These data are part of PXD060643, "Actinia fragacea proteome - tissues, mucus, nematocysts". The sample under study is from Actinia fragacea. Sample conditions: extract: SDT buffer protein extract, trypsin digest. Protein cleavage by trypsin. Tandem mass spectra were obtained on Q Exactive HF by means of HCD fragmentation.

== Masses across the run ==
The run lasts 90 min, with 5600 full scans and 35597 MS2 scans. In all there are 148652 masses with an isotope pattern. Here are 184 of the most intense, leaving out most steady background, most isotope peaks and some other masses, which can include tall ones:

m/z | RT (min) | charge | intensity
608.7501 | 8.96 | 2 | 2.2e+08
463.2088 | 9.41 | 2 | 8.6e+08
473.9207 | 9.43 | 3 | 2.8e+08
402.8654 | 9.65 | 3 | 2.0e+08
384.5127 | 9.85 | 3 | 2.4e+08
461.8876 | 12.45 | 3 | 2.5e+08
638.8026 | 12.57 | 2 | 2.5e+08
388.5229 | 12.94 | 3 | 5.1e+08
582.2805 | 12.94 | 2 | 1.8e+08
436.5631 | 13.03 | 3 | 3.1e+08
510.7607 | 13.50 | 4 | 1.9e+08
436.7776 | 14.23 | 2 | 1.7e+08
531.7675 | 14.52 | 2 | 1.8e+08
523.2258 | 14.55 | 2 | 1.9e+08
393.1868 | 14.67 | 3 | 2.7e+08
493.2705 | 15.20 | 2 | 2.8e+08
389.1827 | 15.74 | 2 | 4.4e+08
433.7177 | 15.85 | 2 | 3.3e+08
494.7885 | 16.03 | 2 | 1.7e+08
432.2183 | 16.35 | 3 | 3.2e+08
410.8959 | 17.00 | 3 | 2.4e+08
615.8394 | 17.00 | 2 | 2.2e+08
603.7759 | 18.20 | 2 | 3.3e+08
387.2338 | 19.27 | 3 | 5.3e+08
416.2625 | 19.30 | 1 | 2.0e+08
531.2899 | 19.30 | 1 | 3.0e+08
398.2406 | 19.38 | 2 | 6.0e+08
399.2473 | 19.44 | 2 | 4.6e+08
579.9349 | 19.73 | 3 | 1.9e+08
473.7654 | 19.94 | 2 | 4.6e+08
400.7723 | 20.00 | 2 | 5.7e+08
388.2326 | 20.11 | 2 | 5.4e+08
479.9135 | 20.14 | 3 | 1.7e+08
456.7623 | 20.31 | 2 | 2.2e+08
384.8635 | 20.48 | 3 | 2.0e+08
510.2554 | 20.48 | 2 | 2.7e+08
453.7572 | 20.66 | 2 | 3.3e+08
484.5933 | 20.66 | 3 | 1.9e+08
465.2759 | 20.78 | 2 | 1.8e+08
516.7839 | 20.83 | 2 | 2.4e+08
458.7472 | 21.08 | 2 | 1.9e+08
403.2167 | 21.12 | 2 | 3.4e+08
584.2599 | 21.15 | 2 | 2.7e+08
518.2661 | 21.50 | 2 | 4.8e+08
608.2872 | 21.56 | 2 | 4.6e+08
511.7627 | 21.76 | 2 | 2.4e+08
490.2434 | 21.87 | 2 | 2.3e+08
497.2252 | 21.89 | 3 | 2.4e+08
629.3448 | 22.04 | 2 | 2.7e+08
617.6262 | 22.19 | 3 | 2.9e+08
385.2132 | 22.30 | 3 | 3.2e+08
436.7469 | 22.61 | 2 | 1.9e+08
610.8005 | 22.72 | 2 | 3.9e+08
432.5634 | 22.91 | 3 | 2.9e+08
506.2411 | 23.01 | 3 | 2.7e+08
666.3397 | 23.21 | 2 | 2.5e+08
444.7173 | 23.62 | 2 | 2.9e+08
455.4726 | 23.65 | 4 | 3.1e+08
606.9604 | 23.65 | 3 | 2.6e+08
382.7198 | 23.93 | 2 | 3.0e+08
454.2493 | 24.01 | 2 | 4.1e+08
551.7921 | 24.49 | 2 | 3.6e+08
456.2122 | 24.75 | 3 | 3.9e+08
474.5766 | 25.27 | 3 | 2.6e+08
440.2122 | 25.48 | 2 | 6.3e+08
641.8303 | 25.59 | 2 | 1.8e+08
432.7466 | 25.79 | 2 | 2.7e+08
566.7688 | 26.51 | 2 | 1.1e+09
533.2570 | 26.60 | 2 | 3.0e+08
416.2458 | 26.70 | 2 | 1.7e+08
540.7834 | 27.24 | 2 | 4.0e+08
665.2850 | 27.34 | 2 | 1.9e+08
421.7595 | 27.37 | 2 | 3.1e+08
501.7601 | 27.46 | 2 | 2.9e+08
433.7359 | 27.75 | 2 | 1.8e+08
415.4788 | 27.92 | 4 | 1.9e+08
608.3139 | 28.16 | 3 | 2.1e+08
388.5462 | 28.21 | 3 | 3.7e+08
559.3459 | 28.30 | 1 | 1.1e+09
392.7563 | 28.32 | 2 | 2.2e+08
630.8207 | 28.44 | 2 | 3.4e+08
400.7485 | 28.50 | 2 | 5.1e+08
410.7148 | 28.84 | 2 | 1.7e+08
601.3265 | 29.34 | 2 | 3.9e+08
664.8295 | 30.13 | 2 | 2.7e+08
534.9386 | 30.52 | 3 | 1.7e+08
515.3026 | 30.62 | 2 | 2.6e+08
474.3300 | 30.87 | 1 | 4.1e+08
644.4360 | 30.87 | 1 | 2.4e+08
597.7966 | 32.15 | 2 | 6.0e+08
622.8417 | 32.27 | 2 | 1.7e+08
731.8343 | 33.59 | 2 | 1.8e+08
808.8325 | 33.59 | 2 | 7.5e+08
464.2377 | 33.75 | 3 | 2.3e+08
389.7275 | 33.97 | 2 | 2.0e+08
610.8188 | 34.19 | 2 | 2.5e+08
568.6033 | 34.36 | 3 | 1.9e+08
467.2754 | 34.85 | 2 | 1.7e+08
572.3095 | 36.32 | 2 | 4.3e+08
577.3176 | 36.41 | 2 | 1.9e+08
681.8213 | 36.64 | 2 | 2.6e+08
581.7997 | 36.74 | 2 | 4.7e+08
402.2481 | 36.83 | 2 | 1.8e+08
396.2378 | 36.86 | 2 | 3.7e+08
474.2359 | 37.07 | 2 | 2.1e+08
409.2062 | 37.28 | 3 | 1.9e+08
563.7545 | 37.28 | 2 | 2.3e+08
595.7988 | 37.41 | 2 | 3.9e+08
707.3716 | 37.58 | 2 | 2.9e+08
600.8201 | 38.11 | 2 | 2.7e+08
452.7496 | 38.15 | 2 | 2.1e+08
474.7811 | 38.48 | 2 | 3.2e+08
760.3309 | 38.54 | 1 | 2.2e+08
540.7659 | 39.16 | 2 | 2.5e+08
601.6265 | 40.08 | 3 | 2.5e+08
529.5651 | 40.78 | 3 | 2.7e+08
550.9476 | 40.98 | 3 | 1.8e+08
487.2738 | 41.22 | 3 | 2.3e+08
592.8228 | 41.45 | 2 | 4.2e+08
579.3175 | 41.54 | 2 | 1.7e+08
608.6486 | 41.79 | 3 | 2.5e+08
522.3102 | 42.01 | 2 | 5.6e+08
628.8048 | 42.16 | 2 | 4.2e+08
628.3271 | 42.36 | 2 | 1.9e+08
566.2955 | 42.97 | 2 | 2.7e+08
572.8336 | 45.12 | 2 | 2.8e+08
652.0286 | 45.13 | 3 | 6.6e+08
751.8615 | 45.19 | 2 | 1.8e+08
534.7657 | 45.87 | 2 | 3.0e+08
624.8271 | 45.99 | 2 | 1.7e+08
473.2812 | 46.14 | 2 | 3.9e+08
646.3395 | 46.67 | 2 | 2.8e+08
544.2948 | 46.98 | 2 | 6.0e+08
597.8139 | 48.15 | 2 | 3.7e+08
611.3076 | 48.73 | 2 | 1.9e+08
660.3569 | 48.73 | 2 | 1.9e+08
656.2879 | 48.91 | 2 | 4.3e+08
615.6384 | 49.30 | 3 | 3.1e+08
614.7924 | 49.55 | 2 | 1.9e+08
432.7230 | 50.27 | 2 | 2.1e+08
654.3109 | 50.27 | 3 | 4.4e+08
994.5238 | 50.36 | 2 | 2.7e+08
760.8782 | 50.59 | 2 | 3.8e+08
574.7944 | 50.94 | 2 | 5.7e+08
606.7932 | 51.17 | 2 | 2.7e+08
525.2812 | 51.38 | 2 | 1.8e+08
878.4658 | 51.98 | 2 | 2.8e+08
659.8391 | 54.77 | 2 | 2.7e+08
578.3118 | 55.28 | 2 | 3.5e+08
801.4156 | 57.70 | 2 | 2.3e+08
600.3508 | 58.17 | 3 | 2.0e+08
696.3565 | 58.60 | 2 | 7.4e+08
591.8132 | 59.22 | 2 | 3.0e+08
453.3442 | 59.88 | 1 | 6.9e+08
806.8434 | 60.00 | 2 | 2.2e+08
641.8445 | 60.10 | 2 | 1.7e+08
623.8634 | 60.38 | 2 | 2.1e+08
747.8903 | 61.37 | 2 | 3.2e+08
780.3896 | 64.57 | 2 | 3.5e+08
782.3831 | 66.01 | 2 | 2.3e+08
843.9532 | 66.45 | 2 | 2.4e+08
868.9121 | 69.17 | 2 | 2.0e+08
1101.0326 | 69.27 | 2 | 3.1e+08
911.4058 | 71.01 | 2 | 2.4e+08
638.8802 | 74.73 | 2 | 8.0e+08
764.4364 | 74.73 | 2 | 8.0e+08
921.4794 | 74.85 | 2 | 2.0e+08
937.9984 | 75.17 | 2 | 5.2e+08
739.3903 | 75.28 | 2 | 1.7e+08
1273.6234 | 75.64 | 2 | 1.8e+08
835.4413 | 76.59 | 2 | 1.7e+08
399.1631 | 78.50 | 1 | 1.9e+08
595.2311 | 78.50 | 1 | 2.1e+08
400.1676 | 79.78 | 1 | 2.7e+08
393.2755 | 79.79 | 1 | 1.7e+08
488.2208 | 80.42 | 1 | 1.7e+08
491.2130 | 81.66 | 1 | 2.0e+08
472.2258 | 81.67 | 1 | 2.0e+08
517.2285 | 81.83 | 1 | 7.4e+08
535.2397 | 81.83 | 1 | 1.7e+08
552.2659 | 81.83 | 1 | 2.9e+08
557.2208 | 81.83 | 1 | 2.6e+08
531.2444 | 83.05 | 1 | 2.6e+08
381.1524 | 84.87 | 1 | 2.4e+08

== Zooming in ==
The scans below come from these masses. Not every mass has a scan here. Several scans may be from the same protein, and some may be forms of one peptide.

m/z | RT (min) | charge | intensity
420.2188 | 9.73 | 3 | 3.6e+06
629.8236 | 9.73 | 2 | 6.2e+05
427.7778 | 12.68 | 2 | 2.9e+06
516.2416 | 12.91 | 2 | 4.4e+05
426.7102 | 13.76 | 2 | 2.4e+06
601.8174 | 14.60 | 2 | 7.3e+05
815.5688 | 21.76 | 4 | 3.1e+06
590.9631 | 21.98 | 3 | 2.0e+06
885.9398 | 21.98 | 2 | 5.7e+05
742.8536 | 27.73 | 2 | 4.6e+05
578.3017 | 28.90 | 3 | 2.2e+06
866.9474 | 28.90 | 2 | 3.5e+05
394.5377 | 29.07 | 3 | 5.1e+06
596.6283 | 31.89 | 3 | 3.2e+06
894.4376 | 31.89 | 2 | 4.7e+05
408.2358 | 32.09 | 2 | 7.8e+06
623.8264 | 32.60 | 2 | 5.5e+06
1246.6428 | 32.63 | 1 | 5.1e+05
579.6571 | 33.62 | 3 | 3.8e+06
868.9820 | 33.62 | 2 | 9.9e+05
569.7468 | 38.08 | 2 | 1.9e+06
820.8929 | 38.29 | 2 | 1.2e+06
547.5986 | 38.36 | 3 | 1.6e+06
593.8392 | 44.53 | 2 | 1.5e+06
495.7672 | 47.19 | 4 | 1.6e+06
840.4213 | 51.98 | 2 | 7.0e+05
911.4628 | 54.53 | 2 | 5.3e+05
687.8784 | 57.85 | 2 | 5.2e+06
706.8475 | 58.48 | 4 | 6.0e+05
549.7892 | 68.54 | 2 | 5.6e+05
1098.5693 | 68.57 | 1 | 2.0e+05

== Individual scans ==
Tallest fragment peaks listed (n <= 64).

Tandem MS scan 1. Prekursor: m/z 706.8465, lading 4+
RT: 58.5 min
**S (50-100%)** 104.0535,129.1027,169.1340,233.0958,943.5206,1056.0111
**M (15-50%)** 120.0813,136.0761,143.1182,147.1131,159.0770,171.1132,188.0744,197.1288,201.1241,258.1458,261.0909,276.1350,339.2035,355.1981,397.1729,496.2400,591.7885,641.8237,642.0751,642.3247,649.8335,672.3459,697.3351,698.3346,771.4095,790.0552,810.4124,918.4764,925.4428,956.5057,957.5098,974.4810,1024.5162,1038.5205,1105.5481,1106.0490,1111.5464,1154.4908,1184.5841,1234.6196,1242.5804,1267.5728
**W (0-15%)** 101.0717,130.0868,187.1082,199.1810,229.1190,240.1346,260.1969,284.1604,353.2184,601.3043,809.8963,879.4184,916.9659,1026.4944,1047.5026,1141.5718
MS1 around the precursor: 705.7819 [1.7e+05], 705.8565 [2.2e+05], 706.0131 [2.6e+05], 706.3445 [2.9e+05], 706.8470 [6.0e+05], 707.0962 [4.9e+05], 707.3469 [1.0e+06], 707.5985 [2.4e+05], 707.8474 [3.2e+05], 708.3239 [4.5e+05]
Explained peaks: 147.1131 is y(1)+, 1105.5481 is y(9)+, 809.8963 is y(13)++, 916.9659 is y(15)++, 974.4810 is y(16)++, 1056.0111 is y(17)++, 1184.5841 is y(20)++, 790.0552 is y(20)+++, 641.8237 is y(22)++++, 261.0909 is b(2)+, 129.1027 is y(1)-H2O+, 130.0868 is y(1)-NH3+, 258.1458 is y(2)-NH3+, 1047.5026 is y(17)-NH3++, 233.0958 is a(2)+, 284.1604 is int. PVS, 355.1981 is int. PVSA, 101.0717 is Imm-Q, 104.0535 is Imm-M, 136.0761 is Imm-Y, 642.0751 is y(22)++++ iso1, 642.3247 is y(22)++++ iso2
Top candidate: MEPVSAVYDTIKEQQKN(deam)DEELTQK
ID confidence: 0.35
Other possibilities: MEPVSAVYDTIKEQQKNDEELTQ(deam)K 0.20; MEPVSAVYDTIKEQQ(deam)KNDEELTQK 0.15; MEPVSAVYDTIKEQ(deam)QKNDEELTQK 0.15
The fragments leave the site open.
Source protein: Nesprin-1-like (LOC116308019, A0A6P8J3K3, Actinia tenebrosa)

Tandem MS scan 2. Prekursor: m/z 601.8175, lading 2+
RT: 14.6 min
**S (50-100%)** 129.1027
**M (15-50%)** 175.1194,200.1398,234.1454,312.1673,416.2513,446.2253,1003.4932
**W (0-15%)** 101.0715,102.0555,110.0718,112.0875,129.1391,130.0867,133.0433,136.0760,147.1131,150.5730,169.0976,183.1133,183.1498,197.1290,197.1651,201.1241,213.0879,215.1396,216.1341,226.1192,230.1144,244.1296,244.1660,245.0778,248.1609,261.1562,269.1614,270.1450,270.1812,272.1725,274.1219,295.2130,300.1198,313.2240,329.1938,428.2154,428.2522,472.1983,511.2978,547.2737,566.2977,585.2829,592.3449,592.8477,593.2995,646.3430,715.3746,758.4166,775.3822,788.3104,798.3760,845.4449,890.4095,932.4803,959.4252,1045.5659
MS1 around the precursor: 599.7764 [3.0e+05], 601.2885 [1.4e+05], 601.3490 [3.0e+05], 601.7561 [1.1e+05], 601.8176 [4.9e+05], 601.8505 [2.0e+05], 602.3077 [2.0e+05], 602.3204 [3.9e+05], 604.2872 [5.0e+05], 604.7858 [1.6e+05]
Explained peaks: 147.1131 is y(1)+, 234.1454 is y(2)+, 446.2253 is y(4)+, 547.2737 is y(5)+, 646.3430 is y(6)+, 775.3822 is y(7)+, 890.4095 is y(8)+, 1003.4932 is y(9)+, 566.2977 is y(10)++, 200.1398 is b(2)+, 313.2240 is b(3)+, 428.2522 is b(4)+, 129.1027 is y(1)-H2O+, 130.0867 is y(1)-NH3+, 216.1341 is y(2)-H2O+, 428.2154 is y(4)-H2O+, 183.1133 is b(2)-NH3+, 295.2130 is b(3)-H2O+, 270.1450 is b(5)-H2O++, 593.2995 is prec-NH3++, 300.1198 is int. PDS, 102.0555 is Imm-E
Top candidate: AKLDEVTPDSK
ID confidence: 0.99
Source protein: Nesprin-1-like (LOC116308019, A0A6P8J3K3, Actinia tenebrosa)

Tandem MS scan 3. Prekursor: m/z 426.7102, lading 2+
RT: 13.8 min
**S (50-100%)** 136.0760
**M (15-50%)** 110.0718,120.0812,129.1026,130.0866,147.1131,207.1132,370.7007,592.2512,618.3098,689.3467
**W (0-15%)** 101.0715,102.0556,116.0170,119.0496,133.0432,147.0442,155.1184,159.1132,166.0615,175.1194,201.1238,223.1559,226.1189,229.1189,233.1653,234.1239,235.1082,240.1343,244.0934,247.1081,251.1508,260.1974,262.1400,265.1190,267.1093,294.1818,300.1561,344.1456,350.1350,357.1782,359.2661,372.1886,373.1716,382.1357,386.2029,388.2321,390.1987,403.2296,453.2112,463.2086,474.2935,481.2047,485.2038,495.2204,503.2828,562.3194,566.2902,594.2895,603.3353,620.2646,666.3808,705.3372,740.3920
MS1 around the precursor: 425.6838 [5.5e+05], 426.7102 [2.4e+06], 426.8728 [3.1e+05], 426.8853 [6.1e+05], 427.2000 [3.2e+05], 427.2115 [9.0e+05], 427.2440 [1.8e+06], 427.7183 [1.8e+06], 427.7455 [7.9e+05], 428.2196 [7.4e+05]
Explained peaks: 147.1131 is y(1)+, 262.1400 is y(2)+, 390.1987 is y(3)+, 503.2828 is y(4)+, 618.3098 is y(5)+, 689.3467 is y(6)+, 235.1082 is b(2)+, 350.1350 is b(3)+, 129.1026 is y(1)-H2O+, 130.0866 is y(1)-NH3+, 372.1886 is y(3)-H2O+, 373.1716 is y(3)-NH3+, 207.1132 is a(2)+, 201.1238 is int. DL-CO, 229.1189 is int. DL, 244.0934 is int. QD, 300.1561 is int. ADL, 357.1782 is int. DLQ, 101.0715 is Imm-Q, 136.0760 is Imm-Y
Top candidate: YADLQDK
ID confidence: 0.99
Source protein: Nesprin-1-like (LOC116308019, A0A6P8J3K3, Actinia tenebrosa)
Apparently also in the isolation window: IHEDVLK, charge 2, m/z 427.24; its peaks: 251.1508 is b(2)+, 260.1974 is y(2)+, 359.2661 is y(3)+, 474.2935 is y(4)+, 495.2204 is b(4)+, 594.2895 is b(5)+, 603.3353 is y(5)+, 740.3920 is y(6)+

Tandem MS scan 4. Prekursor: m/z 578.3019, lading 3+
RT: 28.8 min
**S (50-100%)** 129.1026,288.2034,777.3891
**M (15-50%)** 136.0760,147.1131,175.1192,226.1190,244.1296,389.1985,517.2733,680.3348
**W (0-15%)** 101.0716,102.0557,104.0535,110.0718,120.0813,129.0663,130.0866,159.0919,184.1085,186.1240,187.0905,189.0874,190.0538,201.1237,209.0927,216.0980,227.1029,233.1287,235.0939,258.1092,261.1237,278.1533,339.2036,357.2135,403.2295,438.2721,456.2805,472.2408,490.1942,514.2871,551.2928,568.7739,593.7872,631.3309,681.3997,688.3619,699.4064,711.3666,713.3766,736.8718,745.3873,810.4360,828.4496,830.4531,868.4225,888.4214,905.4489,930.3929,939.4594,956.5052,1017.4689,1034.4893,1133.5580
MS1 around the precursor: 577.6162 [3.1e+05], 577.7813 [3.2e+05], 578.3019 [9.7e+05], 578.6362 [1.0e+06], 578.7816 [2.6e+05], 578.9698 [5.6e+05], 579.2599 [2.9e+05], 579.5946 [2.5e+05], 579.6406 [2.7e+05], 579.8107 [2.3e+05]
Explained peaks: 175.1192 is y(1)+, 288.2034 is y(2)+, 403.2295 is y(3)+, 517.2733 is y(4)+, 680.3348 is y(5)+, 777.3891 is y(6)+, 389.1985 is y(6)++, 905.4489 is y(7)+, 1034.4893 is y(8)+, 1133.5580 is y(9)+, 631.3309 is y(10)++, 745.3873 is y(12)++, 244.1296 is b(2)+, 357.2135 is b(3)+, 472.2408 is b(4)+, 699.4064 is b(6)+, 828.4496 is b(7)+, 956.5052 is b(8)+, 888.4214 is y(7)-NH3+, 1017.4689 is y(8)-NH3+, 736.8718 is y(12)-NH3++, 226.1190 is b(2)-H2O+, 227.1029 is b(2)-NH3+, 339.2036 is b(3)-H2O+, 681.3997 is b(6)-H2O+, 810.4360 is b(7)-H2O+, 233.1287 is int. PY-CO, 258.1092 is int. EQ, 261.1237 is int. PY, 456.2805 is int. LDKV, 490.1942 is int. PYND, 101.0716 is Imm-Q, 102.0557 is Imm-E, 136.0760 is Imm-Y
Top candidate: DKLDKVEQPYNDLR
ID confidence: 0.99
Source protein: Nesprin-1-like (LOC116308019, A0A6P8J3K3, Actinia tenebrosa)

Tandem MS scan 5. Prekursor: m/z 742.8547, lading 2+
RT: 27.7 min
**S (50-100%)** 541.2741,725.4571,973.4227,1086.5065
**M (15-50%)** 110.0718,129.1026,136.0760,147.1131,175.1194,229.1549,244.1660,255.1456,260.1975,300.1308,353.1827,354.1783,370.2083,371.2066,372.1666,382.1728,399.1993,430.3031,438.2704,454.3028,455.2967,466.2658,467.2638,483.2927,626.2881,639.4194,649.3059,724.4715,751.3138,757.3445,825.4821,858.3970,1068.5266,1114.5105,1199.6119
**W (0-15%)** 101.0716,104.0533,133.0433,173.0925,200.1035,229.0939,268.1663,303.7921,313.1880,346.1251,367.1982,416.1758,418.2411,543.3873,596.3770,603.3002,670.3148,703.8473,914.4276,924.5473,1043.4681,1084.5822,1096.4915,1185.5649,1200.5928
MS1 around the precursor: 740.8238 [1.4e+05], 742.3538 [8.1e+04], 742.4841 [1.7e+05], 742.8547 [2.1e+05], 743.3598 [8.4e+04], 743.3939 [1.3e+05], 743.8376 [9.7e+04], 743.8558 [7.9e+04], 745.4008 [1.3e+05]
Explained peaks: 175.1194 is y(1)+, 541.2741 is y(5)+, 670.3148 is y(6)+, 757.3445 is y(7)+, 858.3970 is y(8)+, 973.4227 is y(9)+, 1086.5065 is y(10)+, 1185.5649 is y(11)+, 300.1308 is b(4)+, 399.1993 is b(5)+, 382.1728 is b(5)-NH3+, 101.0716 is a(2)+, 371.2066 is a(5)+, 229.0939 is int. GGN
Top candidate: AGGNVLDTSEPGPDR
ID confidence: 0.99
Source protein: Nesprin-1-like (LOC116308019, A0A6P8J3K3, Actinia tenebrosa)

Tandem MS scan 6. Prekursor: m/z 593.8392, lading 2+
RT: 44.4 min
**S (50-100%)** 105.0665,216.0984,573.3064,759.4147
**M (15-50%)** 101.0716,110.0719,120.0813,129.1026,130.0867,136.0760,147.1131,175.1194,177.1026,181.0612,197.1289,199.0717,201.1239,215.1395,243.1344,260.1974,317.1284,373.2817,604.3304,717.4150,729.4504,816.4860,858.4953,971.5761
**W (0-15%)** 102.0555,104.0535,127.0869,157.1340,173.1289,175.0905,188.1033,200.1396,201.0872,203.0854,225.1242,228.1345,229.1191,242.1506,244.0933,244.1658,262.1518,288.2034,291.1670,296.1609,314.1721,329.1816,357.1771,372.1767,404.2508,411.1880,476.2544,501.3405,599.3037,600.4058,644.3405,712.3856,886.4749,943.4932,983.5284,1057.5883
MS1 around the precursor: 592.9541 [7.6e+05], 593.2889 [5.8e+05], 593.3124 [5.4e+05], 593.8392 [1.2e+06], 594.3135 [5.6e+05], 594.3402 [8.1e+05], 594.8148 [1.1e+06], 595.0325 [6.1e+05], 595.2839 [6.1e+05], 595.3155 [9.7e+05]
Explained peaks: 147.1131 is y(1)+, 260.1974 is y(2)+, 373.2817 is y(3)+, 501.3405 is y(4)+, 600.4058 is y(5)+, 729.4504 is y(6)+, 858.4953 is y(7)+, 971.5761 is y(8)+, 216.0984 is b(2)+, 329.1816 is b(3)+, 129.1026 is y(1)-H2O+, 130.0867 is y(1)-NH3+, 199.0717 is b(2)-NH3+, 188.1033 is a(2)+, 357.1771 is int. EVQ, 372.1767 is int. LEE, 101.0716 is Imm-Q, 102.0555 is Imm-E
Top candidate: SQLEEVQLLK
ID confidence: 0.99
Source protein: Nesprin-1-like (LOC116308019, A0A6P8J3K3, Actinia tenebrosa)

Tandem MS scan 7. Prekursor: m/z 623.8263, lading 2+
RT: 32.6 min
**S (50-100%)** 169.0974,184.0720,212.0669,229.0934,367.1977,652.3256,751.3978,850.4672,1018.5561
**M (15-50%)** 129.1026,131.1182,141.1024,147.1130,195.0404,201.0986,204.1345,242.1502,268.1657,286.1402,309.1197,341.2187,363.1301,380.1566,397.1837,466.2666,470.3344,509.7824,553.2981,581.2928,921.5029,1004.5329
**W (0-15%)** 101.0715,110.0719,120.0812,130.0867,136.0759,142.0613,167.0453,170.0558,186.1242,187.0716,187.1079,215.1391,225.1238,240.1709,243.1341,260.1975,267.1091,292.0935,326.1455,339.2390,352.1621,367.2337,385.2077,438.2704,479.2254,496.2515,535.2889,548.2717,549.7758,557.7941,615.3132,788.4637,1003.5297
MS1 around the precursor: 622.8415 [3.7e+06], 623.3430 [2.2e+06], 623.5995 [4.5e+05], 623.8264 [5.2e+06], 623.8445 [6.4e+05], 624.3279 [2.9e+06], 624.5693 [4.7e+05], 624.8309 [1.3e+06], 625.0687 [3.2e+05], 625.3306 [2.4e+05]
Explained peaks: 147.1130 is y(1)+, 204.1345 is y(2)+, 367.1977 is y(3)+, 466.2666 is y(4)+, 581.2928 is y(5)+, 652.3256 is y(6)+, 751.3978 is y(7)+, 850.4672 is y(8)+, 921.5029 is y(9)+, 1018.5561 is y(10)+, 509.7824 is y(10)++, 229.0934 is b(2)+, 326.1455 is b(3)+, 397.1837 is b(4)+, 496.2515 is b(5)+, 129.1026 is y(1)-H2O+, 130.0867 is y(1)-NH3+, 186.1242 is y(2)-H2O+, 187.1079 is y(2)-NH3+, 557.7941 is y(11)-H2O++, 212.0669 is b(2)-NH3+, 309.1197 is b(3)-NH3+, 380.1566 is b(4)-NH3+, 479.2254 is b(5)-NH3+, 201.0986 is a(2)+, 615.3132 is prec-NH3++, 141.1024 is int. PA-CO, 169.0974 is int. PA, 187.0716 is int. AD, 268.1657 is int. PAV, 286.1402 is int. VAD, 341.2187 is int. AVVA, 367.2337 is int. PAVV, 385.2077 is int. VVAD, 438.2704 is int. PAVVA, 553.2981 is int. PAVVAD, 136.0759 is Imm-Y
Top candidate: NNPAVVADVYGK
ID confidence: 0.99
Source protein: Nesprin-1-like (LOC116308019, A0A6P8J3K3, Actinia tenebrosa)

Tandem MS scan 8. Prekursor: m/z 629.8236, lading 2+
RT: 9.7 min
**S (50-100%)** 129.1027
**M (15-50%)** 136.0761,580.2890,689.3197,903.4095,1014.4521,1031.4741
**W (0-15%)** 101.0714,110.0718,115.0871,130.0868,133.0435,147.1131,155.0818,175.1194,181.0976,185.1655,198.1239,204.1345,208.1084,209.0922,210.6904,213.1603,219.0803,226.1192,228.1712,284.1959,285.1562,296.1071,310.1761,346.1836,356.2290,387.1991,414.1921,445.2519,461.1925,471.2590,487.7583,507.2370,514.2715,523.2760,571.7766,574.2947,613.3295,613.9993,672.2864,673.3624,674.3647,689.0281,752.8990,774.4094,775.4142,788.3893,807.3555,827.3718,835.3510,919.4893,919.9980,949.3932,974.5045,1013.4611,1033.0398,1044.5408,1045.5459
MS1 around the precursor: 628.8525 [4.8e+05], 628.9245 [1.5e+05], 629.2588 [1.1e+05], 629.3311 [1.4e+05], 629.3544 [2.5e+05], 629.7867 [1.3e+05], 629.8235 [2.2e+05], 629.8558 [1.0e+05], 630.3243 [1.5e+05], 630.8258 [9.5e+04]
Explained peaks: 175.1194 is y(1)+, 346.1836 is y(3)+, 445.2519 is y(4)+, 574.2947 is y(5)+, 689.3197 is y(6)+, 788.3893 is y(7)+, 903.4095 is y(8)+, 1031.4741 is y(9)+, 580.2890 is y(10)++, 228.1712 is b(2)+, 356.2290 is b(3)+, 471.2590 is b(4)+, 1013.4611 is y(9)-H2O+, 1014.4521 is y(9)-NH3+, 507.2370 is y(9)-H2O++, 571.7766 is y(10)-NH3++, 101.0714 is Imm-Q
Top candidate: VKQDVDEVGNR
ID confidence: 0.99
Source protein: Nesprin-1-like (LOC116308019, A0A6P8J3K3, Actinia tenebrosa)

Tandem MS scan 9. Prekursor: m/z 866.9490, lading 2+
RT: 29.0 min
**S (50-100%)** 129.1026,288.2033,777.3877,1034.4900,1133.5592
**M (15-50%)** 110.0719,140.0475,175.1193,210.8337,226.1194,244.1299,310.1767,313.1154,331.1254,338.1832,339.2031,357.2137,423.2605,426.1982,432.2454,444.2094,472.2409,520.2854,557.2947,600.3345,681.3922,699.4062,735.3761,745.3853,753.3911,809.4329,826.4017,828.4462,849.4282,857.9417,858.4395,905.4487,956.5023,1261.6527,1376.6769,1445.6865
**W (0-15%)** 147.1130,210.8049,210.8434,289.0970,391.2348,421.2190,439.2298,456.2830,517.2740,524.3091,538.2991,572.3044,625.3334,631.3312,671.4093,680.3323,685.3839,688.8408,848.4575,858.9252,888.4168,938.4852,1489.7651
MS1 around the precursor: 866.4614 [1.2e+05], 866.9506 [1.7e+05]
Same neutral mass as scan 4, in a different charge state and at about the same time. Recurring here: that scan's y(4)+, y(5)+, y(6)+, y(7)+, y(8)+, y(9)+, y(10)++ and y(12)++.
Explained peaks: 175.1193 is y(1)+, 288.2033 is y(2)+, 517.2740 is y(4)+, 680.3323 is y(5)+, 777.3877 is y(6)+, 905.4487 is y(7)+, 1034.4900 is y(8)+, 1133.5592 is y(9)+, 1261.6527 is y(10)+, 631.3312 is y(10)++, 1376.6769 is y(11)+, 688.8408 is y(11)++, 1489.7651 is y(12)+, 745.3853 is y(12)++, 809.4329 is y(13)++, 244.1299 is b(2)+, 357.2137 is b(3)+, 472.2409 is b(4)+, 600.3345 is b(5)+, 699.4062 is b(6)+, 828.4462 is b(7)+, 956.5023 is b(8)+, 1445.6865 is b(12)+, 888.4168 is y(7)-NH3+, 226.1194 is b(2)-H2O+, 339.2031 is b(3)-H2O+, 681.3922 is b(6)-H2O+, 671.4093 is a(6)+, 857.9417 is prec-H2O++, 858.4395 is prec-NH3++, 456.2830 is int. LDKV
Top candidate: DKLDKVEQPYNDLR
ID confidence: 0.99
Source protein: Nesprin-1-like (LOC116308019, A0A6P8J3K3, Actinia tenebrosa)

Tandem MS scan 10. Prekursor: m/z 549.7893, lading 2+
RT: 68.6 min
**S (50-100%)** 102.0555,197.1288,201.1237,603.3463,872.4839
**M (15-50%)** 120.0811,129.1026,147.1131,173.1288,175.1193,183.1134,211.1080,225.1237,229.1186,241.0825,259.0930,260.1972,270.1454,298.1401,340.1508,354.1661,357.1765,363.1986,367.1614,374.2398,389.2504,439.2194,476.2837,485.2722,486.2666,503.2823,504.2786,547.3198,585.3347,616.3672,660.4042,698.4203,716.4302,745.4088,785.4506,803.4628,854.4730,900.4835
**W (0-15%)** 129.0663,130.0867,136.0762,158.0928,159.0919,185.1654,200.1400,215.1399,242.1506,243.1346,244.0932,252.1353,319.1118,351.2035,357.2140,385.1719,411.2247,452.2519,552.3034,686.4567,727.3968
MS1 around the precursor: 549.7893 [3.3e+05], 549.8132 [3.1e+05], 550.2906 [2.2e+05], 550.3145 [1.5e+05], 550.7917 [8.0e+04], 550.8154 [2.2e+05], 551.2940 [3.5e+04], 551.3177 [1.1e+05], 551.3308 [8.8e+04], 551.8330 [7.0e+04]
Explained peaks: 147.1131 is y(1)+, 260.1972 is y(2)+, 374.2398 is y(3)+, 503.2823 is y(4)+, 616.3672 is y(5)+, 745.4088 is y(6)+, 225.1237 is b(2)+, 354.1661 is b(3)+, 129.1026 is y(1)-H2O+, 130.0867 is y(1)-NH3+, 357.2140 is y(3)-NH3+, 485.2722 is y(4)-H2O+, 727.3968 is y(6)-H2O+, 197.1288 is a(2)+, 357.1765 is int. LEN, 102.0555 is Imm-E
Top candidate: (pyro)-QLEELENLK
ID confidence: 0.99
Source protein: Nesprin-1-like (LOC116308019, A0A6P8J3K3, Actinia tenebrosa)

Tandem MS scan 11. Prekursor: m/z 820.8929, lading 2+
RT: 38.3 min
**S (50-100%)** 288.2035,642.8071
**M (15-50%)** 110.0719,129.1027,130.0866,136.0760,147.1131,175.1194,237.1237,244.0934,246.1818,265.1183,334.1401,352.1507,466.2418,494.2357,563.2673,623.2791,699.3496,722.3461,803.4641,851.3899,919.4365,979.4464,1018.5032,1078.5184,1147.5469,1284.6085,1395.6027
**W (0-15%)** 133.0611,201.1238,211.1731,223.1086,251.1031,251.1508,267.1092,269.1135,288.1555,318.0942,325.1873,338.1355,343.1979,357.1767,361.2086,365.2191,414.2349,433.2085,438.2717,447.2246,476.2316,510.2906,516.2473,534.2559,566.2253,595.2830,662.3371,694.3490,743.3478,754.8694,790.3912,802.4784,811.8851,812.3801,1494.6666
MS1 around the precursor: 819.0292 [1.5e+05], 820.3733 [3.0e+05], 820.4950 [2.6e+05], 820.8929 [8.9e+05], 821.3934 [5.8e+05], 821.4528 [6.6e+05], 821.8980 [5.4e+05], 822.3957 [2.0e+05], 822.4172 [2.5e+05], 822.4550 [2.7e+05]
Explained peaks: no ion series assigned
Top candidate: no reliable match

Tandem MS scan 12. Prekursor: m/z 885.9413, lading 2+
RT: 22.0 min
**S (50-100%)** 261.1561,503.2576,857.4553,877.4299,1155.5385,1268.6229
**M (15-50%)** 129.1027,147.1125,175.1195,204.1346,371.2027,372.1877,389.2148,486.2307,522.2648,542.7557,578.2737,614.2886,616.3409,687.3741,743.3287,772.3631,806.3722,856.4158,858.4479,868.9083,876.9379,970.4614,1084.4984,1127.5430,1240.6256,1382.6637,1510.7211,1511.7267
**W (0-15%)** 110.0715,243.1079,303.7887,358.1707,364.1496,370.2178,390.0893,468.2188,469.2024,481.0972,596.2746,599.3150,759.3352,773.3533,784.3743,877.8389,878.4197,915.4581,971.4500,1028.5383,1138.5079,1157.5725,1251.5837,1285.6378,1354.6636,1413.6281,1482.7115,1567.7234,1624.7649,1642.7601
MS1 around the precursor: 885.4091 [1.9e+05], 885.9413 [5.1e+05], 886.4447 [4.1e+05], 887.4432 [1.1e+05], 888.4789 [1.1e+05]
Explained peaks: 147.1125 is y(1)+, 204.1346 is y(2)+, 261.1561 is y(3)+, 389.2148 is y(4)+, 503.2576 is y(5)+, 616.3409 is y(6)+, 687.3741 is y(7)+, 915.4581 is y(9)+, 1028.5383 is y(10)+, 1157.5725 is y(11)+, 370.2178 is b(4)+, 614.2886 is b(6)+, 743.3287 is b(7)+, 856.4158 is b(8)+, 970.4614 is b(9)+, 1084.4984 is b(10)+, 542.7557 is b(10)++, 1155.5385 is b(11)+, 578.2737 is b(11)++, 1268.6229 is b(12)+, 1382.6637 is b(13)+, 1510.7211 is b(14)+, 1567.7234 is b(15)+, 784.3743 is b(15)++, 1624.7649 is b(16)+, 129.1027 is y(1)-H2O+, 371.2027 is y(4)-H2O+, 372.1877 is y(4)-NH3+, 486.2307 is y(5)-NH3+, 599.3150 is y(6)-NH3+, 596.2746 is b(6)-H2O+, 1138.5079 is b(11)-NH3+, 1251.5837 is b(12)-NH3+, 1127.5430 is a(11)+, 1240.6256 is a(12)+, 1354.6636 is a(13)+, 876.9379 is prec-H2O++, 877.4299 is prec-NH3++, 243.1079 is int. NQ, 1511.7267 is b(14)+ iso1
Top candidate: AAAREDELNNAINQGGK
ID confidence: 0.99
Source protein: Nesprin-1-like (LOC116308019, A0A6P8J3K3, Actinia tenebrosa)

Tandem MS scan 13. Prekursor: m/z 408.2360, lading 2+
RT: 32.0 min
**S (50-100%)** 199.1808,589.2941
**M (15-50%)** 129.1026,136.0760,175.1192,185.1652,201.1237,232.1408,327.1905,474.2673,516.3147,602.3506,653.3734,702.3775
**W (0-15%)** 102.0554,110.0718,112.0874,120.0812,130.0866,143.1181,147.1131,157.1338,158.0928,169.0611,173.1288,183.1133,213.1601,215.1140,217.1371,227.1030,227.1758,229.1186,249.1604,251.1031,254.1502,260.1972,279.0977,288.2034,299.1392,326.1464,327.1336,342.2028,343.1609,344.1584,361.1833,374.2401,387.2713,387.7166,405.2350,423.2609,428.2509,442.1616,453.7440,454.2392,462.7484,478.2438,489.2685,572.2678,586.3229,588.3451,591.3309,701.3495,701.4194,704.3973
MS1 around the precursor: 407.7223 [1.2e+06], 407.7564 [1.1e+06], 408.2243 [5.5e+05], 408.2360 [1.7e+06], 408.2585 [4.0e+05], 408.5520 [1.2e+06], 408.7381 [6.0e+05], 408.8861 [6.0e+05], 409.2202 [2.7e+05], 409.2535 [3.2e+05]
Explained peaks: 175.1192 is y(1)+, 232.1408 is y(2)+, 361.1833 is y(3)+, 474.2673 is y(4)+, 589.2941 is y(5)+, 702.3775 is y(6)+, 227.1758 is b(2)+, 342.2028 is b(3)+, 158.0928 is y(1)-NH3+, 215.1140 is y(2)-NH3+, 344.1584 is y(3)-NH3+, 572.2678 is y(5)-NH3+, 199.1808 is a(2)+, 201.1237 is int. LD-CO, 229.1186 is int. LD, 102.0554 is Imm-E, 112.0874 is Imm-R-NH3
Top candidate: ILDLEGR
ID confidence: 0.95
Source protein: Nesprin-1-like (LOC116308019, A0A6P8J3K3, Actinia tenebrosa)

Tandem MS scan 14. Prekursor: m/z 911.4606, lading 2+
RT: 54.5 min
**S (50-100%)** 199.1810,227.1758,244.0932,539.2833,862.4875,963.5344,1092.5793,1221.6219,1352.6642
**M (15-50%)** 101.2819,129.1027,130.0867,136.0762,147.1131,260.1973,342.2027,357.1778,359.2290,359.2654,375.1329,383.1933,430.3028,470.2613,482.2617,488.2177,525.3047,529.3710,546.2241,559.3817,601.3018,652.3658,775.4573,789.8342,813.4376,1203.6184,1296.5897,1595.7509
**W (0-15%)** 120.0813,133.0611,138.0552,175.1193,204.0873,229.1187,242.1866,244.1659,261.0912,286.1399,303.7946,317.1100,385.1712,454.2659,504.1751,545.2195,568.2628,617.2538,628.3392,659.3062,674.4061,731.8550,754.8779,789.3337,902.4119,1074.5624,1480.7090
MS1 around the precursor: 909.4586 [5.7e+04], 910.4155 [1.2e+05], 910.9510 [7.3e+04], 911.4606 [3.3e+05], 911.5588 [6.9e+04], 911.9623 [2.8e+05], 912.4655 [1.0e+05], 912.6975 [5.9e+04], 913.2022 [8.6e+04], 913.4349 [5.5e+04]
Explained peaks: 147.1131 is y(1)+, 260.1973 is y(2)+, 359.2654 is y(3)+, 559.3817 is y(5)+, 674.4061 is y(6)+, 775.4573 is y(7)+, 862.4875 is y(8)+, 963.5344 is y(9)+, 1092.5793 is y(10)+, 1221.6219 is y(11)+, 1352.6642 is y(12)+, 1480.7090 is y(13)+, 1595.7509 is y(14)+, 227.1758 is b(2)+, 342.2027 is b(3)+, 470.2613 is b(4)+, 601.3018 is b(5)+, 129.1027 is y(1)-H2O+, 130.0867 is y(1)-NH3+, 242.1866 is y(2)-H2O+, 1074.5624 is y(10)-H2O+, 1203.6184 is y(11)-H2O+, 731.8550 is y(13)-H2O++, 199.1810 is a(2)+, 229.1187 is int. LD, 244.0932 is int. DQ, 261.0912 is int. ME, 357.1778 is int. LDQ, 375.1329 is int. DQM, 488.2177 is int. LDQM, 504.1751 is int. DQME
Top candidate: LLDQMEETSTDTVVLK
ID confidence: 0.99
Source protein: Nesprin-1-like (LOC116308019, A0A6P8J3K3, Actinia tenebrosa)

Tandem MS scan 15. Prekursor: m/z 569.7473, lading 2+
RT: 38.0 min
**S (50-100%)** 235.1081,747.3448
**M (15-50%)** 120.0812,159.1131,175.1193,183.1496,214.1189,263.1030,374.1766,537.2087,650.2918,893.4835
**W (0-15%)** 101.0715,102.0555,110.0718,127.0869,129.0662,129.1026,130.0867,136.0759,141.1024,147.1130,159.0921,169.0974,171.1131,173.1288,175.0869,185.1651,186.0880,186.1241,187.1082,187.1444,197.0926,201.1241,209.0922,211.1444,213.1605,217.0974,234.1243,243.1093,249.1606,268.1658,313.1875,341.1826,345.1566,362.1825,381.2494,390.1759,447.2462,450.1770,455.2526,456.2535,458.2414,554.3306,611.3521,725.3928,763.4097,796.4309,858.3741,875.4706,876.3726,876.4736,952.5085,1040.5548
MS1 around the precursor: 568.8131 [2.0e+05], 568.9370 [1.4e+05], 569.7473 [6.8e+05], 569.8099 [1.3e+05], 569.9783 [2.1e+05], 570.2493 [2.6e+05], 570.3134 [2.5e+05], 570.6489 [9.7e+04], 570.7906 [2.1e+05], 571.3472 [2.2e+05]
Explained peaks: 175.1193 is y(1)+, 450.1770 is y(3)+, 537.2087 is y(4)+, 650.2918 is y(5)+, 747.3448 is y(6)+, 374.1766 is y(6)++, 263.1030 is b(2)+, 858.3741 is y(7)-H2O+, 235.1081 is a(2)+, 173.1288 is int. LS-CO, 183.1496 is int. PL-CO, 201.1241 is int. LS, 211.1444 is int. PL, 102.0555 is Imm-E, 120.0812 is Imm-F
Top candidate: DFEPLSC(cam)DR
ID confidence: 0.99
Source protein: Nesprin-1-like (LOC116308019, A0A6P8J3K3, Actinia tenebrosa)

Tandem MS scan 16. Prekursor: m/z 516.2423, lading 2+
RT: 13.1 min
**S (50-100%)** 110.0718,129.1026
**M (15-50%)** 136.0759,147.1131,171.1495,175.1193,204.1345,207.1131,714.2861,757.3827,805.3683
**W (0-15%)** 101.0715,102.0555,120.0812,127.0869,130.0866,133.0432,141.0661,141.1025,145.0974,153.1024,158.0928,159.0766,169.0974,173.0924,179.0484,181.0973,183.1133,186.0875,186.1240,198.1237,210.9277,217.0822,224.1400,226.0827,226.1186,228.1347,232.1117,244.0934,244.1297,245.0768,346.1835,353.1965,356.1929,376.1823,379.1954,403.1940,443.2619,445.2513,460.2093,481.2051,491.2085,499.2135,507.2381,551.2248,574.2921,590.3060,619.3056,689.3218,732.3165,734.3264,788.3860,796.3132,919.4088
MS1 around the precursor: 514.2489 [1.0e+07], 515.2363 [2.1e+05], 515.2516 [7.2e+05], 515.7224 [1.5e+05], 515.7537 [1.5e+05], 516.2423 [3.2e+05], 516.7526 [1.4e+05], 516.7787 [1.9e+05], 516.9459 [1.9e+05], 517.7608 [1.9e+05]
Against scan 8, this peptide measures about 227.16 Da lighter. Recurring here: scan 8's y(1)+, y(3)+, y(4)+, y(5)+, y(6)+ and y(7)+. Moved by the same mass: scan 8's b(4)+ to 244.0934 (b(2)+ here).
Explained peaks: 175.1193 is y(1)+, 346.1835 is y(3)+, 445.2513 is y(4)+, 574.2921 is y(5)+, 689.3218 is y(6)+, 788.3860 is y(7)+, 244.0934 is b(2)+, 158.0928 is y(1)-NH3+, 226.0827 is b(2)-H2O+, 101.0715 is a(1)+, 507.2381 is prec-H2O++, 102.0555 is Imm-E
Top candidate: QDVDEVGNR
ID confidence: 0.90
Source protein: Nesprin-1-like (LOC116308019, A0A6P8J3K3, Actinia tenebrosa)

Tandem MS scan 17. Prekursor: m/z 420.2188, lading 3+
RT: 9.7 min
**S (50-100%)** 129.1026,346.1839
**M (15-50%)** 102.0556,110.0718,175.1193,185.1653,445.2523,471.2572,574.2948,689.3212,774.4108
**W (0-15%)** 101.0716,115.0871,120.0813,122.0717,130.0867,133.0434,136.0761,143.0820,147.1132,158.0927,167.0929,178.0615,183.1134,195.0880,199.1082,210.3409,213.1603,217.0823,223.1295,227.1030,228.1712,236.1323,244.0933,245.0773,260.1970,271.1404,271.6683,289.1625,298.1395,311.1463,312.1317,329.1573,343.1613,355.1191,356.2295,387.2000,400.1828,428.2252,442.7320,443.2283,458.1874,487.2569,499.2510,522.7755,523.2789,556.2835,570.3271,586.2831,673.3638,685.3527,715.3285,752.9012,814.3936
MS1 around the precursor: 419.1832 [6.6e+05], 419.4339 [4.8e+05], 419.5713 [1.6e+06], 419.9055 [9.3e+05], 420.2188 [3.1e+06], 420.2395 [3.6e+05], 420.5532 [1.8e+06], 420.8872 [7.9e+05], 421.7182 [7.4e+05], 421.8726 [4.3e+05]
The same neutral mass as scan 8, at another charge and at about the same time. The peaks in common include scan 8's b(2)+, b(3)+, b(4)+, y(1)+, y(3)+, y(4)+, y(5)+ and y(6)+.
Explained peaks: 175.1193 is y(1)+, 289.1625 is y(2)+, 346.1839 is y(3)+, 445.2523 is y(4)+, 223.1295 is y(4)++, 574.2948 is y(5)+, 689.3212 is y(6)+, 228.1712 is b(2)+, 356.2295 is b(3)+, 471.2572 is b(4)+, 236.1323 is b(4)++, 570.3271 is b(5)+, 685.3527 is b(6)+, 814.3936 is b(7)+, 158.0927 is y(1)-NH3+, 329.1573 is y(3)-NH3+, 428.2252 is y(4)-NH3+, 556.2835 is y(5)-H2O+, 217.0823 is int. DE-CO, 244.0933 is int. QD, 245.0773 is int. DE, 271.1404 is int. VGN, 343.1613 is int. QDV, 400.1828 is int. EVGN, 458.1874 is int. QDVD, 101.0716 is Imm-Q, 102.0556 is Imm-E
Top candidate: VKQDVDEVGNR
ID confidence: 0.98
Source protein: Nesprin-1-like (LOC116308019, A0A6P8J3K3, Actinia tenebrosa)

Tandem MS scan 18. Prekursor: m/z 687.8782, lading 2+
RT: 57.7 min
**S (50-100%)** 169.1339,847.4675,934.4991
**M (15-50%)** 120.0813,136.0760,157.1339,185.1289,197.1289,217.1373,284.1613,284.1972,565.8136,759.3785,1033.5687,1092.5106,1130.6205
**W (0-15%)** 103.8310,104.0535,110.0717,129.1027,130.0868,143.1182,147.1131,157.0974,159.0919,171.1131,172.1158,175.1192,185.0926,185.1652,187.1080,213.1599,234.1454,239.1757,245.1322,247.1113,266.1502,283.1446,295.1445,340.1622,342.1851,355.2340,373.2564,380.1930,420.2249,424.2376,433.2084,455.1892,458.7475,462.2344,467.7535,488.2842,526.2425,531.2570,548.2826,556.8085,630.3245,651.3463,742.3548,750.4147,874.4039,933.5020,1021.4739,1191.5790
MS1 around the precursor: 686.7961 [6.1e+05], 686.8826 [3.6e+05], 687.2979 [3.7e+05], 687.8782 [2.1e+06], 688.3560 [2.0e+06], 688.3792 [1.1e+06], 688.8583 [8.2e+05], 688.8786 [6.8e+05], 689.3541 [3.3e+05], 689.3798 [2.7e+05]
Explained peaks: 175.1192 is y(1)+, 373.2564 is y(3)+, 488.2842 is y(4)+, 651.3463 is y(5)+, 750.4147 is y(6)+, 847.4675 is y(7)+, 424.2376 is y(7)++, 934.4991 is y(8)+, 467.7535 is y(8)++, 1033.5687 is y(9)+, 1130.6205 is y(10)+, 565.8136 is y(10)++, 245.1322 is b(2)+, 342.1851 is b(3)+, 458.7475 is y(8)-H2O++, 556.8085 is y(10)-H2O++, 217.1373 is a(2)+, 157.0974 is int. SP-CO, 169.1339 is int. PV-CO, 185.0926 is int. SP, 187.1080 is int. VS, 197.1289 is int. PV, 266.1502 is int. PVS-H2O, 284.1613 is int. PVS, 104.0535 is Imm-M, 136.0760 is Imm-Y
Top candidate: MLPVSPVYN(deam)VVR
ID confidence: 0.99
Source protein: Nesprin-1-like (LOC116308019, A0A6P8J3K3, Actinia tenebrosa)

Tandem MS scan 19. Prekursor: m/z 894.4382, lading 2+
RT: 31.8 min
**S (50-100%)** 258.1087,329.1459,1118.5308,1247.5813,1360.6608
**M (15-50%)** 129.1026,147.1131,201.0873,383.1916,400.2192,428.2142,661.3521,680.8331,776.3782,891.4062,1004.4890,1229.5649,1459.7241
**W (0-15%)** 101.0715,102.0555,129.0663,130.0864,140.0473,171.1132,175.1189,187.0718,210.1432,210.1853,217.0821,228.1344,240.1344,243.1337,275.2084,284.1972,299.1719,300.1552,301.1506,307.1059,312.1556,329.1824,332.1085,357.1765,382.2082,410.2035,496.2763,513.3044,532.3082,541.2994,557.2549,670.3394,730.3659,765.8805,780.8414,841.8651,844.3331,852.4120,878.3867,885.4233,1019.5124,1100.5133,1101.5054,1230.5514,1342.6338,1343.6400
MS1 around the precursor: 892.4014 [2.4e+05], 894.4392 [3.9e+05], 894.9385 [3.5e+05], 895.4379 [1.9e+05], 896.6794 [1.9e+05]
Explained peaks: 147.1131 is y(1)+, 275.2084 is y(2)+, 532.3082 is y(4)+, 661.3521 is y(5)+, 776.3782 is y(6)+, 891.4062 is y(7)+, 1004.4890 is y(8)+, 1118.5308 is y(9)+, 1247.5813 is y(10)+, 1360.6608 is y(11)+, 680.8331 is y(11)++, 1459.7241 is y(12)+, 730.3659 is y(12)++, 765.8805 is y(13)++, 129.0663 is b(2)+, 258.1087 is b(3)+, 329.1459 is b(4)+, 428.2142 is b(5)+, 541.2994 is b(6)+, 670.3394 is b(7)+, 129.1026 is y(1)-H2O+, 130.0864 is y(1)-NH3+, 1100.5133 is y(9)-H2O+, 1101.5054 is y(9)-NH3+, 1229.5649 is y(10)-H2O+, 1230.5514 is y(10)-NH3+, 1343.6400 is y(11)-NH3+, 410.2035 is b(5)-H2O+, 101.0715 is a(2)+, 301.1506 is a(4)+, 400.2192 is a(5)+, 513.3044 is a(6)+, 885.4233 is prec-H2O++, 171.1132 is int. AV, 187.0718 is int. GE, 201.0873 is int. EA, 228.1344 is int. NL, 243.1337 is int. LE, 284.1972 is int. AVL, 300.1552 is int. EAV, 357.1765 is int. LEN, 102.0555 is Imm-E
Top candidate: AGEAVLENLDDEQEKK
ID confidence: 0.99
Source protein: Nesprin-1-like (LOC116308019, A0A6P8J3K3, Actinia tenebrosa)

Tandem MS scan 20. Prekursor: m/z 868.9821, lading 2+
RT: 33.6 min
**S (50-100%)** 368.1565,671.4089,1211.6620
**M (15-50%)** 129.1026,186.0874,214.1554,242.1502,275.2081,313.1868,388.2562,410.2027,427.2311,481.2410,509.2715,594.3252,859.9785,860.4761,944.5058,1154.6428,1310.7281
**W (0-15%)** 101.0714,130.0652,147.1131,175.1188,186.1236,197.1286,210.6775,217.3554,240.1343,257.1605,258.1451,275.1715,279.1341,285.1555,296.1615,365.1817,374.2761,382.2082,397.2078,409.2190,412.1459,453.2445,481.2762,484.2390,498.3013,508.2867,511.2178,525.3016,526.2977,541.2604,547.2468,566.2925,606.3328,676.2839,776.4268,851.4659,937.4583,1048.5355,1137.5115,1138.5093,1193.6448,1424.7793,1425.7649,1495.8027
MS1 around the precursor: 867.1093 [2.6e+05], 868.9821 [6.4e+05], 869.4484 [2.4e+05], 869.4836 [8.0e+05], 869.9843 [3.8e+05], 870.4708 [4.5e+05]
Explained peaks: 147.1131 is y(1)+, 275.2081 is y(2)+, 374.2761 is y(3)+, 671.4089 is y(6)+, 944.5058 is y(9)+, 1154.6428 is y(11)+, 1211.6620 is y(12)+, 606.3328 is y(12)++, 1310.7281 is y(13)+, 1424.7793 is y(14)+, 1495.8027 is y(15)+, 242.1502 is b(2)+, 313.1868 is b(3)+, 427.2311 is b(4)+, 526.2977 is b(5)+, 129.1026 is y(1)-H2O+, 1193.6448 is y(12)-H2O+, 296.1615 is b(3)-NH3+, 409.2190 is b(4)-H2O+, 410.2027 is b(4)-NH3+, 508.2867 is b(5)-H2O+, 509.2715 is b(5)-NH3+, 566.2925 is b(6)-NH3+, 776.4268 is b(8)-NH3+, 1048.5355 is b(11)-H2O+, 101.0714 is a(1)+, 214.1554 is a(2)+, 498.3013 is a(5)+, 859.9785 is prec-H2O++, 186.0874 is int. AN, 285.1555 is int. ANV, 397.2078 is int. PEAV, 484.2390 is int. PIGTD, 525.3016 is int. PEAVK, 860.4761 is prec-H2O++ iso1
Top candidate: QLANVGPIGTDPEAVKK
ID confidence: 0.99
Source protein: Nesprin-1-like (LOC116308019, A0A6P8J3K3, Actinia tenebrosa)

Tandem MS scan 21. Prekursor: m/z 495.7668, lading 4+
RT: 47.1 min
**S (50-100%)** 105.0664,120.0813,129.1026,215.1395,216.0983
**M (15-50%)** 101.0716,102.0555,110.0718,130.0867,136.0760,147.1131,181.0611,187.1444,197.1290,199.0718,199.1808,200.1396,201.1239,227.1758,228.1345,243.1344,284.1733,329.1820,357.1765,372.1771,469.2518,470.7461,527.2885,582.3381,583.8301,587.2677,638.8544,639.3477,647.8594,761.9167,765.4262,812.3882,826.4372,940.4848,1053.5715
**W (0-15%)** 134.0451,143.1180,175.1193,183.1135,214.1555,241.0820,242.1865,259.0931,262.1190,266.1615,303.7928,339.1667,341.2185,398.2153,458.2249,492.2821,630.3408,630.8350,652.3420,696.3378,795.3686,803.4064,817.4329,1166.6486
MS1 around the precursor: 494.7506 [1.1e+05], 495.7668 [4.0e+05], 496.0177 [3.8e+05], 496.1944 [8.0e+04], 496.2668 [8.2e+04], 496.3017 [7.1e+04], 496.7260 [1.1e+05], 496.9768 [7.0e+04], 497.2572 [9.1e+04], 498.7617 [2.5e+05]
Compared with scan 6, the neutral mass is about 793.37 Da heavier. Recurring here: that scan's b(2)+, b(3)+ and y(1)+. Moved by the same mass: scan 6's y(2)+ to 1053.5715 (y(9)+ here), y(3)+ to 1166.6486 (y(10)+ here).
Explained peaks: 147.1131 is y(1)+, 284.1733 is y(2)+, 398.2153 is y(3)+, 469.2518 is y(4)+, 582.3381 is y(5)+, 812.3882 is y(7)+, 940.4848 is y(8)+, 470.7461 is y(8)++, 1053.5715 is y(9)+, 527.2885 is y(9)++, 1166.6486 is y(10)+, 583.8301 is y(10)++, 647.8594 is y(11)++, 761.9167 is y(13)++, 826.4372 is y(14)++, 216.0983 is b(2)+, 329.1820 is b(3)+, 458.2249 is b(4)+, 587.2677 is b(5)+, 129.1026 is y(1)-H2O+, 130.0867 is y(1)-NH3+, 266.1615 is y(2)-H2O+, 795.3686 is y(7)-NH3+, 638.8544 is y(11)-H2O++, 639.3477 is y(11)-NH3++, 817.4329 is y(14)-H2O++, 199.0718 is b(2)-NH3+, 199.1808 is int. LL-CO, 200.1396 is int. VQ-CO, 215.1395 is int. LE-CO, 227.1758 is int. LL, 228.1345 is int. VQ, 241.0820 is int. EE-H2O, 242.1865 is int. LK, 243.1344 is int. LE, 259.0931 is int. EE, 339.1667 is int. EVQ-H2O, 341.2185 is int. VQL, 357.1765 is int. EVQ, 372.1771 is int. LEE, 101.0716 is Imm-Q, 102.0555 is Imm-E, 110.0718 is Imm-H
Top candidate: SQLEEVQLLKDDIANHK
ID confidence: 0.99
Source protein: Nesprin-1-like (LOC116308019, A0A6P8J3K3, Actinia tenebrosa)

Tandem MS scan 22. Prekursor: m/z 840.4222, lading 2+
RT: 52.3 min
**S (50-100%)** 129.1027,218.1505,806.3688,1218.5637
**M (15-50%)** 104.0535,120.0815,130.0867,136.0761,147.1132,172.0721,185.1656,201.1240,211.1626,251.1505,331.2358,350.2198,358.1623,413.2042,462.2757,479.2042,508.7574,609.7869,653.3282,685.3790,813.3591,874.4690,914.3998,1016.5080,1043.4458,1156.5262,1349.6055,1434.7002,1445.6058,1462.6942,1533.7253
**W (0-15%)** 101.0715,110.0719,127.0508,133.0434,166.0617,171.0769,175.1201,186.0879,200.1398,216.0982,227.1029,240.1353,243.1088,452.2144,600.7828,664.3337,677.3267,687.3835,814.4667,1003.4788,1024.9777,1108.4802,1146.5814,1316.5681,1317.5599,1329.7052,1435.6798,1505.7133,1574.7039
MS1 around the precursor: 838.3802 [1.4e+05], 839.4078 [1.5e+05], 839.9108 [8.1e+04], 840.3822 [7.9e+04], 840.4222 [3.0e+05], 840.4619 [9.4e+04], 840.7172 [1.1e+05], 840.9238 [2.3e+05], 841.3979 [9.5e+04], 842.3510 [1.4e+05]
Explained peaks: 147.1132 is y(1)+, 218.1505 is y(2)+, 331.2358 is y(3)+, 462.2757 is y(4)+, 664.3337 is y(6)+, 874.4690 is y(8)+, 677.3267 is b(5)+, 806.3688 is b(6)+, 452.2144 is b(7)++, 1016.5080 is b(8)+, 508.7574 is b(8)++, 1218.5637 is b(10)+, 609.7869 is b(10)++, 1349.6055 is b(11)+, 1462.6942 is b(12)+, 1533.7253 is b(13)+, 129.1027 is y(1)-H2O+, 130.0867 is y(1)-NH3+, 200.1398 is y(2)-H2O+, 201.1240 is y(2)-NH3+, 600.7828 is b(10)-H2O++, 1434.7002 is a(12)+, 227.1029 is int. EP, 358.1623 is int. DEI, 413.2042 is int. PLSD, 104.0535 is Imm-M, 136.0761 is Imm-Y
Top candidate: YRDEIEPLSDMLAK
ID confidence: 0.99
Source protein: Nesprin-1-like (LOC116308019, A0A6P8J3K3, Actinia tenebrosa)

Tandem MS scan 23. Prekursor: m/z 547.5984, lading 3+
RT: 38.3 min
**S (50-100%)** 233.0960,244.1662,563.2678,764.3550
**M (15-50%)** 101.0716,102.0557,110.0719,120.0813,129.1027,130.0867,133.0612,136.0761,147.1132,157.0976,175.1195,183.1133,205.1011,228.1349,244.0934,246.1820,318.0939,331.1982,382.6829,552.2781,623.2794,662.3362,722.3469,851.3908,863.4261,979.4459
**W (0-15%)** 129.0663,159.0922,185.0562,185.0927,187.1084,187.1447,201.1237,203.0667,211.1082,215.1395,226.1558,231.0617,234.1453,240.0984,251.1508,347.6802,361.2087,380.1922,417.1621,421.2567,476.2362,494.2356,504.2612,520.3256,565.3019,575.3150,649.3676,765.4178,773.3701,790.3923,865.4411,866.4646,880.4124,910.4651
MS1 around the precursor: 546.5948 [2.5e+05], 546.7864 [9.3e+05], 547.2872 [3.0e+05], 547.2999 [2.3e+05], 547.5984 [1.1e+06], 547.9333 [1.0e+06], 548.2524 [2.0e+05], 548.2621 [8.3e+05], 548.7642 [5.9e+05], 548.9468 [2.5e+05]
Explained peaks: no ion series assigned
Top candidate: no reliable match

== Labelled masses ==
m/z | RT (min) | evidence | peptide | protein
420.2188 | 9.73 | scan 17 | VKQDVDEVGNR | Nesprin-1-like (A0A6P8J3K3)
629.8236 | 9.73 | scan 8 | VKQDVDEVGNR | Nesprin-1-like (A0A6P8J3K3)
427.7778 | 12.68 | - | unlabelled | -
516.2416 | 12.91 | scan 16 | QDVDEVGNR | Nesprin-1-like (A0A6P8J3K3)
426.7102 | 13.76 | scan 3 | YADLQDK | Nesprin-1-like (A0A6P8J3K3)
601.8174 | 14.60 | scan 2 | AKLDEVTPDSK | Nesprin-1-like (A0A6P8J3K3)
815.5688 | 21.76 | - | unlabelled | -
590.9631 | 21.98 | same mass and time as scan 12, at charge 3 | AAAREDELNNAINQGGK | Nesprin-1-like (A0A6P8J3K3)
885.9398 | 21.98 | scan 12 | AAAREDELNNAINQGGK | Nesprin-1-like (A0A6P8J3K3)
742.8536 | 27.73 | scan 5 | AGGNVLDTSEPGPDR | Nesprin-1-like (A0A6P8J3K3)
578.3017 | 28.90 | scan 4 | DKLDKVEQPYNDLR | Nesprin-1-like (A0A6P8J3K3)
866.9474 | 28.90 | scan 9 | DKLDKVEQPYNDLR | Nesprin-1-like (A0A6P8J3K3)
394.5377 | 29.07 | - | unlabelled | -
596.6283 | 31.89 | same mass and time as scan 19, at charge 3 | AGEAVLENLDDEQEKK | Nesprin-1-like (A0A6P8J3K3)
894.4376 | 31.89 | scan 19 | AGEAVLENLDDEQEKK | Nesprin-1-like (A0A6P8J3K3)
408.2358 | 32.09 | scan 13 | ILDLEGR | Nesprin-1-like (A0A6P8J3K3)
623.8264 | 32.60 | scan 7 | NNPAVVADVYGK | Nesprin-1-like (A0A6P8J3K3)
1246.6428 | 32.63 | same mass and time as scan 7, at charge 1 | NNPAVVADVYGK | Nesprin-1-like (A0A6P8J3K3)
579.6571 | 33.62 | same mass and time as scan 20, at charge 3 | QLANVGPIGTDPEAVKK | Nesprin-1-like (A0A6P8J3K3)
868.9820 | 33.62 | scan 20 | QLANVGPIGTDPEAVKK | Nesprin-1-like (A0A6P8J3K3)
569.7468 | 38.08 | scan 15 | DFEPLSC(cam)DR | Nesprin-1-like (A0A6P8J3K3)
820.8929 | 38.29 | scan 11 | unlabelled | -
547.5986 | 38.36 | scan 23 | unlabelled | -
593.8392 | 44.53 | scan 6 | SQLEEVQLLK | Nesprin-1-like (A0A6P8J3K3)
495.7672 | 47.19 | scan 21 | SQLEEVQLLKDDIANHK | Nesprin-1-like (A0A6P8J3K3)
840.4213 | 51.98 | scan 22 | YRDEIEPLSDMLAK | Nesprin-1-like (A0A6P8J3K3)
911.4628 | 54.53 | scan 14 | LLDQMEETSTDTVVLK | Nesprin-1-like (A0A6P8J3K3)
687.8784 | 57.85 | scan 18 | MLPVSPVYN(deam)VVR | Nesprin-1-like (A0A6P8J3K3)
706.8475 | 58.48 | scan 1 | MEPVSAVYDTIKEQQKN(deam)DEELTQK (site uncertain) | Nesprin-1-like (A0A6P8J3K3)
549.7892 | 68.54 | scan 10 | (pyro)-QLEELENLK | Nesprin-1-like (A0A6P8J3K3)
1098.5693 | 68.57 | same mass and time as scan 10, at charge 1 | (pyro)-QLEELENLK | Nesprin-1-like (A0A6P8J3K3)

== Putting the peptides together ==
- Scans 1, 2, 3, 4, 5, 6, 7, 8, 9, 10, 12, 13, 14, 15, 16, 17, 18, 19, 20, 21 and 22: 19 peptides of Nesprin-1-like (LOC116308019, A0A6P8J3K3, Actinia tenebrosa). These scans cover residues 8515-8530, 8696-8707, 8773-8783, 8968-8978, 9036-9052, 9071-9082, 9172-9186, 9612-9627, 9664-9677, 9684-9692, 9859-9865, 9900-9925, 9961-9974, 9977-9983, 10015-10038 and 10308-10324 of its 13081 residues.